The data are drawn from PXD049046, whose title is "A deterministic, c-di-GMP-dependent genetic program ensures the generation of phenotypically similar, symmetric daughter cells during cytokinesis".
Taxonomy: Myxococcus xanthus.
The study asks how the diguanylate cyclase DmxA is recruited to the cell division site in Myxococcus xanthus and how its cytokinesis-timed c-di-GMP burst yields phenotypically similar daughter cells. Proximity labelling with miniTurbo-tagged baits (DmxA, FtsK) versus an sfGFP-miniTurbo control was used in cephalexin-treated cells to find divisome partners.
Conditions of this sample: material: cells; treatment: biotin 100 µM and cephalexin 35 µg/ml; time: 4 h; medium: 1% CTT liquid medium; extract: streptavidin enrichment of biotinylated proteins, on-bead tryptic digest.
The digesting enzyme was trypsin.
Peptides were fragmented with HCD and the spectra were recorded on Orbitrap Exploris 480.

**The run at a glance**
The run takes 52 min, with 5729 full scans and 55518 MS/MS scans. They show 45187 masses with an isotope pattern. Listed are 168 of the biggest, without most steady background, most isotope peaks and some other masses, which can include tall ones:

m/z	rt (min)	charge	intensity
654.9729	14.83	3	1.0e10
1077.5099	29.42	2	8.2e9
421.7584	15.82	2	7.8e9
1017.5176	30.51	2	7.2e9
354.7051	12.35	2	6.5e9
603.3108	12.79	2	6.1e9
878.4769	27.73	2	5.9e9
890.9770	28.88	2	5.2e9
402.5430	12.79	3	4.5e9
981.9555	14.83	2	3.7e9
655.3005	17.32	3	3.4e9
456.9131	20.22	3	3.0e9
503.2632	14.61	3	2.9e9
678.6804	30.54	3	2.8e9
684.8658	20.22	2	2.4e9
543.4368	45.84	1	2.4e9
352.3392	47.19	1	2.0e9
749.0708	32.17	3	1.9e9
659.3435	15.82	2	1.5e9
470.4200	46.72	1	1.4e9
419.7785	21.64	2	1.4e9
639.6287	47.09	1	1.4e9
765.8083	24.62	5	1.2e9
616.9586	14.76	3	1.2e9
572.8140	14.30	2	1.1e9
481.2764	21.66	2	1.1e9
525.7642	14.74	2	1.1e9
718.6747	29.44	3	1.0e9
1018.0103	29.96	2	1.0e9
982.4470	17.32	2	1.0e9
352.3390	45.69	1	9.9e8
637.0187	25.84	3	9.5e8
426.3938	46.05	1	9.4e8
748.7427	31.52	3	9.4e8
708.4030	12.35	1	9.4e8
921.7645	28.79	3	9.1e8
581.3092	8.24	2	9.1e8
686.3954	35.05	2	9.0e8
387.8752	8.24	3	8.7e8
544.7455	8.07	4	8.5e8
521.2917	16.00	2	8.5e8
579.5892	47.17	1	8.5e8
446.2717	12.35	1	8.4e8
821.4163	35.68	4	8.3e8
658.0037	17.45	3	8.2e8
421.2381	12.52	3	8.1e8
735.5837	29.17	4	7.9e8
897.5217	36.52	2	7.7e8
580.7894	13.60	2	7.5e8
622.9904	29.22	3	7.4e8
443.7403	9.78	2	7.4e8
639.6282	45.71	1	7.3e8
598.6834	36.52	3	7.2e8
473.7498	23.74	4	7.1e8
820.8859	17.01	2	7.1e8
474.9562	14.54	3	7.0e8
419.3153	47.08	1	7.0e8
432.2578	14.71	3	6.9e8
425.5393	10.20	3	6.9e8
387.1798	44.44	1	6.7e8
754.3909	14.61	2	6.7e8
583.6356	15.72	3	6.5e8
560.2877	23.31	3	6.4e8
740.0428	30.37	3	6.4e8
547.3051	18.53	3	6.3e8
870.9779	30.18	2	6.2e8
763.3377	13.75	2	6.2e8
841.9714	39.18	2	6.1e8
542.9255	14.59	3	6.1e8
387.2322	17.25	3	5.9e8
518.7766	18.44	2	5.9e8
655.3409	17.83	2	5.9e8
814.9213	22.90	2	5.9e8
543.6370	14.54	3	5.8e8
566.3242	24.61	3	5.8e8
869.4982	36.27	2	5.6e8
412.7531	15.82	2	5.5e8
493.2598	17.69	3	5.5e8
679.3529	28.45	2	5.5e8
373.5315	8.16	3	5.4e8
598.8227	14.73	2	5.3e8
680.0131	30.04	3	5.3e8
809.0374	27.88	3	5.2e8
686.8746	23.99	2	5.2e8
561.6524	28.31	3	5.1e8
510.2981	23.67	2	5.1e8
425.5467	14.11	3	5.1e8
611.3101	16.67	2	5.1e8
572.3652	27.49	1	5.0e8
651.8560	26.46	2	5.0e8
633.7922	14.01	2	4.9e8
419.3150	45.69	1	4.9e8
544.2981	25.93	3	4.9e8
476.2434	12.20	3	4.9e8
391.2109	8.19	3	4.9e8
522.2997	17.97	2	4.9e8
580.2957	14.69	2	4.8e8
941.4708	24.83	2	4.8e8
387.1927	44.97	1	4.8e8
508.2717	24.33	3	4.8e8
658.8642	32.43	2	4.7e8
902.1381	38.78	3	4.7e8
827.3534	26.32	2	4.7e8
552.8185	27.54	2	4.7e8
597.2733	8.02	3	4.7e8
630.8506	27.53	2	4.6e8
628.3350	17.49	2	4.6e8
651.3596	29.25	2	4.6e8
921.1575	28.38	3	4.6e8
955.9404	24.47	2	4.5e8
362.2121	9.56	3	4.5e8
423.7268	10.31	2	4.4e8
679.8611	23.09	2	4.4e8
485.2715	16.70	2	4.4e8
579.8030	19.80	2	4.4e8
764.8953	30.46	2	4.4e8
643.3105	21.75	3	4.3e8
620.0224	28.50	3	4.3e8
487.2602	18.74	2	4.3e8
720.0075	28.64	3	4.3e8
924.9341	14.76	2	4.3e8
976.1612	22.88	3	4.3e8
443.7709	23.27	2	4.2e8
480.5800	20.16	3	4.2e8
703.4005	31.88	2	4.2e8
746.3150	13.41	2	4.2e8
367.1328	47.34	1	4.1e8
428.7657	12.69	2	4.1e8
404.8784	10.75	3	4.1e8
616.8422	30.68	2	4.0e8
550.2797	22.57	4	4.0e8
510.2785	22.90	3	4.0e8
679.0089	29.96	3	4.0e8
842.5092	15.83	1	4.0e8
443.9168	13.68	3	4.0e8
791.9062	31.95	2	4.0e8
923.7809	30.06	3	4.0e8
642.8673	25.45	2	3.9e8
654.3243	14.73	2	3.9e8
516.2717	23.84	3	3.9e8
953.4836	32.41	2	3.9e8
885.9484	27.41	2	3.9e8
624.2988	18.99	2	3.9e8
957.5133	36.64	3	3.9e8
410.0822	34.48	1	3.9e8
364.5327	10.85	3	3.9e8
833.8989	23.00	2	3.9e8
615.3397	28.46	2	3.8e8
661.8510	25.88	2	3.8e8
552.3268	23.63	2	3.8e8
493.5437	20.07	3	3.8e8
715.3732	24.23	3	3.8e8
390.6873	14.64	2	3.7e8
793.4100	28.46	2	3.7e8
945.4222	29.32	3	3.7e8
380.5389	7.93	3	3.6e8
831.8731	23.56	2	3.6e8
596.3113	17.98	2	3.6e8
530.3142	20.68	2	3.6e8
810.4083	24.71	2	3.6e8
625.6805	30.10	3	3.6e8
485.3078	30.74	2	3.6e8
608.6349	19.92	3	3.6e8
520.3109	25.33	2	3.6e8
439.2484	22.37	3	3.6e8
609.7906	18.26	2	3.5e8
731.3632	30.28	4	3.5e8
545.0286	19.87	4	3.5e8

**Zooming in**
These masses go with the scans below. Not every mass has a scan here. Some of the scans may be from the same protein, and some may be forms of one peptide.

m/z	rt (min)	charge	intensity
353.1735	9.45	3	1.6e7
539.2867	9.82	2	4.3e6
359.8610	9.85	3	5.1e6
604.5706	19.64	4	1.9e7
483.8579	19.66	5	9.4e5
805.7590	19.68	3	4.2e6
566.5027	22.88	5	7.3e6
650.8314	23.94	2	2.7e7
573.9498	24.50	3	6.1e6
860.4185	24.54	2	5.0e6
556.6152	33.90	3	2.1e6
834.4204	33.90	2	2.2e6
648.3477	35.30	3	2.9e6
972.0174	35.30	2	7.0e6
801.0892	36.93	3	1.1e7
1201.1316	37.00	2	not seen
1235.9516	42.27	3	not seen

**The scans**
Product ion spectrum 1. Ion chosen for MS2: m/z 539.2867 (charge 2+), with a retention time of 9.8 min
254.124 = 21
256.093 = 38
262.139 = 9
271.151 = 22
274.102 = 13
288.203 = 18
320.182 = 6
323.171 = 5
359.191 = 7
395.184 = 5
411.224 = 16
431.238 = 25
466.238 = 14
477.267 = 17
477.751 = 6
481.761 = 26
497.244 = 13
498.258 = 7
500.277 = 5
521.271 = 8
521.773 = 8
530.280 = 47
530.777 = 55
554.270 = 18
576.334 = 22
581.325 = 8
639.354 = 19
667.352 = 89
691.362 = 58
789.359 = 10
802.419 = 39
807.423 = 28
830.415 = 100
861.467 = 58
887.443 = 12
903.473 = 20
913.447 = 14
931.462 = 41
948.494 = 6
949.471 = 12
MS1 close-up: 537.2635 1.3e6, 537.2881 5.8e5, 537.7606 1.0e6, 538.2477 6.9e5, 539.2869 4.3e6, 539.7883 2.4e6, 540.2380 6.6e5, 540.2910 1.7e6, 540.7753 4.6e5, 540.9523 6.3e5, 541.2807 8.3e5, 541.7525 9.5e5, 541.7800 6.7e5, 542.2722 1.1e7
Likeliest peptide: NRPEGLYTK [confident]
Protein: Lipoyl synthase (lipA, Q1D4N0)
Fragment matches: y3 411.22, y5 581.33, y7 807.42, b2 271.15, b4 497.24, b5 554.27, b6 667.35, b7 830.42, b8 931.46, b8++ 466.24, b2-NH3 254.12, b8-H2O 913.45, a6 639.35, a7 802.42, a8 903.47, parent-H2O++ 530.28, parent-NH3++ 530.78
Probably mixed in: DTGLDVSKDK, 2+, precursor 539.27. Ions: y2 262.14, b3 274.10, y4 477.27, y5 576.33, y6 691.36, y8 861.47

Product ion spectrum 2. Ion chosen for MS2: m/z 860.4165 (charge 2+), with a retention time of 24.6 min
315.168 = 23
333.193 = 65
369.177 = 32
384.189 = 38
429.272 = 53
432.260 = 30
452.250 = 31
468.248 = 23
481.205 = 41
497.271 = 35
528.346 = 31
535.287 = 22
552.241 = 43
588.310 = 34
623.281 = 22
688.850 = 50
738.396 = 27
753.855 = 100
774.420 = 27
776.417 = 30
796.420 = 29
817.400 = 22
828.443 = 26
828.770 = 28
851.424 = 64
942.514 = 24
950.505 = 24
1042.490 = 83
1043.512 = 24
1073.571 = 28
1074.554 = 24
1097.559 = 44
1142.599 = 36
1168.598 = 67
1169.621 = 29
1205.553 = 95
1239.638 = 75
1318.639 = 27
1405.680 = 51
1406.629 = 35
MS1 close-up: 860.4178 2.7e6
Likeliest peptide: EDVHAAFEQAGLTGFK [probable]
Protein: Immunity MXAN-0049 protein domain-containing protein (MXAN_0049, Q1DG91)
Fragment matches: y4 452.25, y9 950.51, y10 1097.56, y11 1168.60, y12 1239.64, y13++ 688.85, y14++ 738.40, b4 481.21, b5 552.24, b6 623.28, y3-H2O 333.19, parent-H2O++ 851.42
Probably mixed in: SNISLYGDTAMVSAYK, 2+, precursor 860.42. Ions: b3 315.17, y4 468.25, y10 1042.49, y11 1205.55, y12 1318.64

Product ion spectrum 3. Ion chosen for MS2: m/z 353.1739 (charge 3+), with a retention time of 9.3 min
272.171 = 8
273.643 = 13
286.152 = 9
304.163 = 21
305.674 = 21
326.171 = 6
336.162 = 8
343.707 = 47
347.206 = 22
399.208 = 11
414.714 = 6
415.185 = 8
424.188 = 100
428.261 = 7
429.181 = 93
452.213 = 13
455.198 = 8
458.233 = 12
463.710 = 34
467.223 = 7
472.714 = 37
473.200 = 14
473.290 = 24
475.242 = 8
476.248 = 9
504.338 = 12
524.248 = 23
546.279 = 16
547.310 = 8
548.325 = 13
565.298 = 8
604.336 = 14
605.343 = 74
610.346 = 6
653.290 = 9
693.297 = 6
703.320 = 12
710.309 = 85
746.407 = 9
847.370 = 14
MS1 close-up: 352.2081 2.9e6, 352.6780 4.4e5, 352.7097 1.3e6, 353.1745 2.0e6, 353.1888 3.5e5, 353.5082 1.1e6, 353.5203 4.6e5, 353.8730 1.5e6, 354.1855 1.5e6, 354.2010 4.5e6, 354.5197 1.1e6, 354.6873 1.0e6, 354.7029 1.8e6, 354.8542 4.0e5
Likeliest peptide: LPHGEGYER [confident]
Protein: Lipoyl synthase (lipA, Q1D4N0)
Fragment matches: y2 304.16, y3 467.22, y4 524.25, y5 653.29, y6 710.31, y7 847.37, y7++ 424.19, y8++ 472.71, y2-H2O 286.15, y7-H2O++ 415.19, y8-H2O++ 463.71

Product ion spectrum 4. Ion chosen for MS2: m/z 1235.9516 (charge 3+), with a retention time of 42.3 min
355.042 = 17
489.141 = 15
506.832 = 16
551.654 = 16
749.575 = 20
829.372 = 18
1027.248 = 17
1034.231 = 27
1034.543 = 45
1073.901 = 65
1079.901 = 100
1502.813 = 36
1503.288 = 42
Likeliest peptide: none found

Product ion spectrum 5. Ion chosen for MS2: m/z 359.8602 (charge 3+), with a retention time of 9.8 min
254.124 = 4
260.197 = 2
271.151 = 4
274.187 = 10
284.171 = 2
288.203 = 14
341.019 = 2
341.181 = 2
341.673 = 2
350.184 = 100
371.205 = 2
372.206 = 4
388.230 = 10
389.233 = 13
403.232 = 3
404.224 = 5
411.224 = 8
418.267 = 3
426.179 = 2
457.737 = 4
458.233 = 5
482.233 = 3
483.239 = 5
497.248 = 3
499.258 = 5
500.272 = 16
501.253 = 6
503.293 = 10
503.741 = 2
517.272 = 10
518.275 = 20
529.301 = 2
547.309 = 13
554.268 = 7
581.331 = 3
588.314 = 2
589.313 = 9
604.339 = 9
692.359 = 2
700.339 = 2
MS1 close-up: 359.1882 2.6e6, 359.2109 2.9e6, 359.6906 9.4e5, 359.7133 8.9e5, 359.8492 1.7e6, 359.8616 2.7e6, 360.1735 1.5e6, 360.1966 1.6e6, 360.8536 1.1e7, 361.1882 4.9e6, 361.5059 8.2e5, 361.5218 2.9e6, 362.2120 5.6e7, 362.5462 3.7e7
Same neutral mass as scan 1, at another charge and at about the same time. Recurring here: that scan's b2, b4, b5, y3 and y5.
Likeliest peptide: NRPEGLYTK [probable]
Protein: Lipoyl synthase (lipA, Q1D4N0)
Fragment matches: y3 411.22, y5 581.33, b2 271.15, b4 497.25, b5 554.27, y6-H2O 692.36, b2-NH3 254.12

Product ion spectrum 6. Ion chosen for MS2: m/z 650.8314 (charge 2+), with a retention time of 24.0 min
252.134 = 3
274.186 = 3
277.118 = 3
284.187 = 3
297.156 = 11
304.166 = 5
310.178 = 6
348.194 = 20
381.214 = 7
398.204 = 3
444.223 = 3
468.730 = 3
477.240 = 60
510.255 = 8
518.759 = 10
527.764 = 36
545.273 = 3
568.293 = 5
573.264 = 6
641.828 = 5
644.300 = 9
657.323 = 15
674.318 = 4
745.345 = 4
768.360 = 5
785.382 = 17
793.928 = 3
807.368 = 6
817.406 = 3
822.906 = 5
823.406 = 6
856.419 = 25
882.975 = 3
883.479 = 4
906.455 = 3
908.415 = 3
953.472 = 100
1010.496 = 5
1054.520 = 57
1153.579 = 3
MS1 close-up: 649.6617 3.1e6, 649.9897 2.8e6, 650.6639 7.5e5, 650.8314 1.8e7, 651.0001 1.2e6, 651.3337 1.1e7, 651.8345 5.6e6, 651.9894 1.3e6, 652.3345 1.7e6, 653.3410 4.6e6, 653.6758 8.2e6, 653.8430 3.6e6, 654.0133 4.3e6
Likeliest peptide: FVTPAQFEAYK [confident]
Protein: Lipoyl synthase (lipA, Q1D4N0)
Fragment matches: y2 310.18, y3 381.21, y4 510.26, y5 657.32, y6 785.38, y7 856.42, y8 953.47, y8++ 477.24, y9 1054.52, y9++ 527.76, y10 1153.58, b3 348.19, y6-NH3 768.36, y8-NH3++ 468.73, y9-H2O++ 518.76, y10-H2O++ 568.29, parent-H2O++ 641.83, int(FE) 277.12, int(PAQ) 297.16, int(TPAQ) 398.20, int(PAQF) 444.22, int(PAQFE) 573.26, int(PAQFEA) 644.30

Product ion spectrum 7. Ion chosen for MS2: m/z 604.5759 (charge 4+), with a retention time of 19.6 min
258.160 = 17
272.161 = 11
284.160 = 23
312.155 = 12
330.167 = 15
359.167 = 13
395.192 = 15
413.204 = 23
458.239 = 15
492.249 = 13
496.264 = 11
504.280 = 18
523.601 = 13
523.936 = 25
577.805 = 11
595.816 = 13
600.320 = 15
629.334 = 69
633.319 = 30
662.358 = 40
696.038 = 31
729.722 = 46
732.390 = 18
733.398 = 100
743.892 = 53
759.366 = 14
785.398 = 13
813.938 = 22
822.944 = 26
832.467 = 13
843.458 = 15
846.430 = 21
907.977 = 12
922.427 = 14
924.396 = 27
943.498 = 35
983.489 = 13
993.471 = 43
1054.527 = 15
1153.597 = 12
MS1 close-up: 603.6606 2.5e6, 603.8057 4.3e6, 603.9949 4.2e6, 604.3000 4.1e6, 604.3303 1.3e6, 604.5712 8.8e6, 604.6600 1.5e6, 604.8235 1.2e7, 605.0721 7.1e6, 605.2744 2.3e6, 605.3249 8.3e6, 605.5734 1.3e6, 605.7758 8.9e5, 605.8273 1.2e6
Likeliest peptide: DLTTVAEAKPHVVAHNVETVER [probable]
Protein: Lipoyl synthase (lipA, Q1D4N0)
Fragment matches: y4 504.28, y5 633.32, y6 732.39, y7 846.43, y8 983.49, y8++ 492.25, y9 1054.53, y10 1153.60, y13++ 743.89, y13+++ 496.26, y15++ 843.46, y16++ 907.98, y17++ 943.50, y17+++ 629.33, y18+++ 662.36, y19+++ 696.04, y20+++ 729.72, b3 330.17, b3-H2O 312.16, b4-H2O 413.20, parent-NH3++++ 600.32, int(TVA) 272.16

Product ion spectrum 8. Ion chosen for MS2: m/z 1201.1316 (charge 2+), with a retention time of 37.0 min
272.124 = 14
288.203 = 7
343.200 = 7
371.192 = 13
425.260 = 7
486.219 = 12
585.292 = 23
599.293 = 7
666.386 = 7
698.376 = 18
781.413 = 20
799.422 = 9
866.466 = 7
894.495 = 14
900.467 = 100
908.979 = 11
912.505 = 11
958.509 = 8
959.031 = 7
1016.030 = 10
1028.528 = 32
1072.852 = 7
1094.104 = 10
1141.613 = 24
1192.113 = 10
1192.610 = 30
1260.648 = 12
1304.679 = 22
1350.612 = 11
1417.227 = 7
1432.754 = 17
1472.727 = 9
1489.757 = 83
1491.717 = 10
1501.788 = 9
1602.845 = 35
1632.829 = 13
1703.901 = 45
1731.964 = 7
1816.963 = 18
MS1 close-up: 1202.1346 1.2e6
Likeliest peptide: DVGVDVLTLGQYLQPSQYHLR [confident]
Protein: Lipoyl synthase (lipA, Q1D4N0)
Fragment matches: y2 288.20, y3 425.26, y7 900.47, y8 1028.53, y9 1141.61, y10 1304.68, y11 1432.75, y12 1489.76, y13 1602.85, y14 1703.90, y15 1816.96, y15++ 908.98, y16++ 958.51, y17++ 1016.03, b3 272.12, b4 371.19, b5 486.22, b6 585.29, b7 698.38, b8 799.42, b9 912.51, b12 1260.65, b14 1501.79, y12-NH3 1472.73, b8-H2O 781.41, b9-H2O 894.50, a4 343.20, parent-H2O++ 1192.11, parent-NH3++ 1192.61

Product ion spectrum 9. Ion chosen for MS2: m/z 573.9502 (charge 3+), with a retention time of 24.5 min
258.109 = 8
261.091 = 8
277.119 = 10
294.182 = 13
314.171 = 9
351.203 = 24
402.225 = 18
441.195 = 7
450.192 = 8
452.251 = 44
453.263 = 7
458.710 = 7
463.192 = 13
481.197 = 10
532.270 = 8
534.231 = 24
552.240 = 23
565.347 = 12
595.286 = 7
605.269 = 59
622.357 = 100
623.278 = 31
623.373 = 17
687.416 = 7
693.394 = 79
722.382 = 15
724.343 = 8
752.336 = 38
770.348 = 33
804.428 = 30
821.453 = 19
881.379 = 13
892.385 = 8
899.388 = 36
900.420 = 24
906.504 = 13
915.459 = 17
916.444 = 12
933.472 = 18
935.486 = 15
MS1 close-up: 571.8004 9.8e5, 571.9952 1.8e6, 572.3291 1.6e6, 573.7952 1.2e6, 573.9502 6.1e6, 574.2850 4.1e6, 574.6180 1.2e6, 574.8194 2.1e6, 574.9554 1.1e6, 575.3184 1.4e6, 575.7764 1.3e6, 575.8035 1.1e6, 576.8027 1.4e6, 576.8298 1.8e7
The same neutral mass as scan 2, at another charge and at about the same time. Shared peaks include that scan's b5, b6 and y4.
Likeliest peptide: EDVHAAFEQAGLTGFK [confident]
Protein: Immunity MXAN-0049 protein domain-containing protein (MXAN_0049, Q1DG91)
Fragment matches: y2 294.18, y3 351.20, y4 452.25, y6 622.36, y7 693.39, y8 821.45, b5 552.24, b6 623.28, b7 770.35, b8 899.39, y8-NH3 804.43, y8-H2O++ 402.23, y9-NH3 933.47, b4-H2O 463.19, b5-H2O 534.23, b6-H2O 605.27, b7-H2O 752.34, b8-H2O 881.38, b8-H2O++ 441.20, a6 595.29, int(EQ) 258.11, int(FE) 277.12

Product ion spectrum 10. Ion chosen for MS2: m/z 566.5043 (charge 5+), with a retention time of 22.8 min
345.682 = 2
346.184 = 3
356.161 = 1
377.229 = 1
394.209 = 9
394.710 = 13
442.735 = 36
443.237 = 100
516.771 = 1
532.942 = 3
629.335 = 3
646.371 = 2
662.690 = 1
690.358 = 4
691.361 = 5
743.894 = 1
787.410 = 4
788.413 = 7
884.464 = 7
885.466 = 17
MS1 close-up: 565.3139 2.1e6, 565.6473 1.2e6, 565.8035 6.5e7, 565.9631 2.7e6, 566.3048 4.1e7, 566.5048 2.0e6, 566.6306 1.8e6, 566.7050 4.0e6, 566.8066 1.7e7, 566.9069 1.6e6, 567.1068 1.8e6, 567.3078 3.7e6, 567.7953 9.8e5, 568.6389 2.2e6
Likeliest peptide: GVEKDLTTVAEAKPHVVAHNVETVER [possible]
Protein: Lipoyl synthase (lipA, Q1D4N0), if the peptide is right
Fragment matches: y13++ 743.89, y17+++ 629.34, b25+++ 885.47

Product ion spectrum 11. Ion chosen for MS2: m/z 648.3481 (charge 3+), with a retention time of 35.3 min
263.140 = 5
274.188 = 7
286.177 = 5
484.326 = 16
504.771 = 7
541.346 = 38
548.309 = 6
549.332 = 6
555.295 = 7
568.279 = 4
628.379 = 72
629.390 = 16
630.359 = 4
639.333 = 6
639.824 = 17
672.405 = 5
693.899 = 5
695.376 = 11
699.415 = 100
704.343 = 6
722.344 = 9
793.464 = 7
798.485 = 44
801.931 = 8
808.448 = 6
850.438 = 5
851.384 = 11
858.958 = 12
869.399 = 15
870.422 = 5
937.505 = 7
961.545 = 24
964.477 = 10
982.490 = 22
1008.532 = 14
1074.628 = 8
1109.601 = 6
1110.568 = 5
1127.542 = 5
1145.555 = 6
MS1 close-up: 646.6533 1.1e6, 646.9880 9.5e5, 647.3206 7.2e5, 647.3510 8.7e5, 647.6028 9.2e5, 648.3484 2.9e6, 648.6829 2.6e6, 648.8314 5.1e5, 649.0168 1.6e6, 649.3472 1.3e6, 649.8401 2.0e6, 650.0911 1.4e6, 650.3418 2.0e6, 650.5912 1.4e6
Likeliest peptide: TLAESYGFLYVASGPLVR [confident]
Protein: Lipoyl synthase (lipA, Q1D4N0)
Fragment matches: y2 274.19, y4 484.33, y5 541.35, y6 628.38, y7 699.42, y8 798.49, y9 961.55, y10 1074.63, b3 286.18, b7 722.34, b8 869.40, b9 982.49, b10 1145.56, b9-H2O 964.48, b10-H2O 1127.54, int(YV) 263.14

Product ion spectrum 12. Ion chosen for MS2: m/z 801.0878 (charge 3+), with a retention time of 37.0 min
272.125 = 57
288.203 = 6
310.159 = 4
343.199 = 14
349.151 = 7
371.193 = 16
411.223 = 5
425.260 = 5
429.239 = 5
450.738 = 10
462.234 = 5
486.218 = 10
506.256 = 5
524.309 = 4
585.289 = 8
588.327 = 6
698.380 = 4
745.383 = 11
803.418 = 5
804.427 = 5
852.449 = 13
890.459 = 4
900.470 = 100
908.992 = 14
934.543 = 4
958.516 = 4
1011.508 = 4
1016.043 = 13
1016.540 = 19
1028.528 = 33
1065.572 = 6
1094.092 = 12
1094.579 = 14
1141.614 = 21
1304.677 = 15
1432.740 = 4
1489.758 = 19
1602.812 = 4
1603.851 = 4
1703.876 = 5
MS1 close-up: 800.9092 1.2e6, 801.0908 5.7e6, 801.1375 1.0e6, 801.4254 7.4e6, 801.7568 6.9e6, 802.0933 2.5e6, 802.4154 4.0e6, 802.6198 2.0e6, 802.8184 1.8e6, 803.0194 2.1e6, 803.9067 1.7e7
The same neutral mass as scan 8, in a different charge state and at about the same time. The peaks in common include scan 8's y9, y10, y11, y12, y14, y15++, y16++ and y17++.
Likeliest peptide: DVGVDVLTLGQYLQPSQYHLR [confident]
Protein: Lipoyl synthase (lipA, Q1D4N0)
Fragment matches: y2 288.20, y3 425.26, y4 588.33, y6 803.42, y7 900.47, y7++ 450.74, y8 1028.53, y9 1141.61, y10 1304.68, y11 1432.74, y12 1489.76, y12++ 745.38, y14 1703.88, y14++ 852.45, y15++ 908.99, y16++ 958.52, y17++ 1016.04, y18++ 1065.57, y19++ 1094.09, b3 272.13, b4 371.19, b5 486.22, b6 585.29, y8-NH3 1011.51, y8-NH3++ 506.26, a4 343.20, int(GQY) 349.15, int(LGQY) 462.23, y6 isotope 804.43, y17++ isotope 1016.54

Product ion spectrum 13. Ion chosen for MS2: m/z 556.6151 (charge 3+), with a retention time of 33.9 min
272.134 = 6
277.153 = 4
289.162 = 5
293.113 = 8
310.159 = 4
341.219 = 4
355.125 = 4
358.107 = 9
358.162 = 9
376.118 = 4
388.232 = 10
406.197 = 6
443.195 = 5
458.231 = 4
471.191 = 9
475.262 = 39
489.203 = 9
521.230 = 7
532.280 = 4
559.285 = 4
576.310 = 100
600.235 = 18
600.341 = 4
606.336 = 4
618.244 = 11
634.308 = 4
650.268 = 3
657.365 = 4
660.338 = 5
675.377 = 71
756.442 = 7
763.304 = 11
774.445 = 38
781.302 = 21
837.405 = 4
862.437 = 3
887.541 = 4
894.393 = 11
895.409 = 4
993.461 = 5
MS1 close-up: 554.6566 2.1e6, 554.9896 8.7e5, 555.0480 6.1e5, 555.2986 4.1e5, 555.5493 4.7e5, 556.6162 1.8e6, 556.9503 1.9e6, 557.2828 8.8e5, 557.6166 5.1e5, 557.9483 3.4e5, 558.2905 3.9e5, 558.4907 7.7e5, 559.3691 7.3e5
Likeliest peptide: EMDLEYIVVTSVNR [confident]
Protein: Lipoyl synthase (lipA, Q1D4N0)
Fragment matches: y2 289.16, y3 388.23, y4 475.26, y5 576.31, y6 675.38, y7 774.45, y8 887.54, b3 376.12, b4 489.20, b5 618.24, b6 781.30, b7 894.39, b8 993.46, y2-NH3 272.13, y4-NH3 458.23, y5-NH3 559.29, y6-H2O 657.37, y7-H2O 756.44, b3-H2O 358.11, b4-H2O 471.19, b5-H2O 600.24, b6-H2O 763.30, int(YI) 277.15, int(EY) 293.11, int(DLE) 358.16, int(LEY) 406.20

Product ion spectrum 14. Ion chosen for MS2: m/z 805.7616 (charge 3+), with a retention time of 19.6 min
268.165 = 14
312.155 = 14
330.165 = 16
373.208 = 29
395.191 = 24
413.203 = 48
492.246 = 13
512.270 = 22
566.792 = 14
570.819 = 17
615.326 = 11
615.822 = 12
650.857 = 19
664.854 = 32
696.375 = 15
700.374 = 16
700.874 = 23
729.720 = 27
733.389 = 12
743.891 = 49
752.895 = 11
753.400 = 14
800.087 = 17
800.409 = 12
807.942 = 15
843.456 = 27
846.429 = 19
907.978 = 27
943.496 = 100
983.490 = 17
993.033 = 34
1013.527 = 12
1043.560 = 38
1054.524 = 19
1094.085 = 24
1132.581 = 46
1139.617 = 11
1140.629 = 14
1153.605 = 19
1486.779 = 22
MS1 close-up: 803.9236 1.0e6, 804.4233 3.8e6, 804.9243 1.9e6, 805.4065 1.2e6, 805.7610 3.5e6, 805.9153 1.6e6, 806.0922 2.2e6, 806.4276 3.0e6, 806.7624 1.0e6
Same neutral mass as scan 7, at another charge and at about the same time. Shared peaks include that scan's y8++, y9, y10, y13++, y15++, y16++, y17++ and y20+++.
Likeliest peptide: DLTTVAEAKPHVVAHNVETVER [confident]
Protein: Lipoyl synthase (lipA, Q1D4N0)
Fragment matches: y7 846.43, y8 983.49, y8++ 492.25, y9 1054.52, y10 1153.61, y13 1486.78, y13++ 743.89, y14++ 807.94, y15++ 843.46, y16++ 907.98, y17++ 943.50, y18++ 993.03, y19++ 1043.56, y20++ 1094.09, y20+++ 729.72, b3 330.17, b3-H2O 312.16, b4-H2O 413.20, b5-H2O 512.27, parent-NH3+++ 800.09, int(TTVA) 373.21

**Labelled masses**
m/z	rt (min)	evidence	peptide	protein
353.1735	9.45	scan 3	LPHGEGYER	lipA
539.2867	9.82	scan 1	NRPEGLYTK	lipA
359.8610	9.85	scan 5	NRPEGLYTK	lipA
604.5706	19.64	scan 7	DLTTVAEAKPHVVAHNVETVER	lipA
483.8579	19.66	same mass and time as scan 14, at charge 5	DLTTVAEAKPHVVAHNVETVER	lipA
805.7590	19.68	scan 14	DLTTVAEAKPHVVAHNVETVER	lipA
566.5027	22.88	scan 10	GVEKDLTTVAEAKPHVVAHNVETVER (uncertain)	lipA, if the peptide is right
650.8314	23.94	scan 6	FVTPAQFEAYK	lipA
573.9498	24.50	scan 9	EDVHAAFEQAGLTGFK	Immunity MXAN-0049 protein domain-containing protein (Q1DG91)
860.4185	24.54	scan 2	EDVHAAFEQAGLTGFK	Immunity MXAN-0049 protein domain-containing protein (Q1DG91)
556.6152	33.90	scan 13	EMDLEYIVVTSVNR	lipA
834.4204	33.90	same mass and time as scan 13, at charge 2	EMDLEYIVVTSVNR	lipA
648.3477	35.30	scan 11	TLAESYGFLYVASGPLVR	lipA
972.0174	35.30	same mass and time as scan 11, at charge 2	TLAESYGFLYVASGPLVR	lipA
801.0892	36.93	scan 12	DVGVDVLTLGQYLQPSQYHLR	lipA
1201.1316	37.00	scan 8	DVGVDVLTLGQYLQPSQYHLR	lipA
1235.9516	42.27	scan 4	unknown	-

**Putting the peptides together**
- Scans 1, 3, 5, 6, 7, 8, 11, 12, 13 and 14: 7 peptides of Lipoyl synthase (lipA, Q1D4N0). These scans cover residues 15-23, 94-107, 147-168, 192-200, 223-243 and 247-275 of its 298 residues. Scan 10 may belong here too.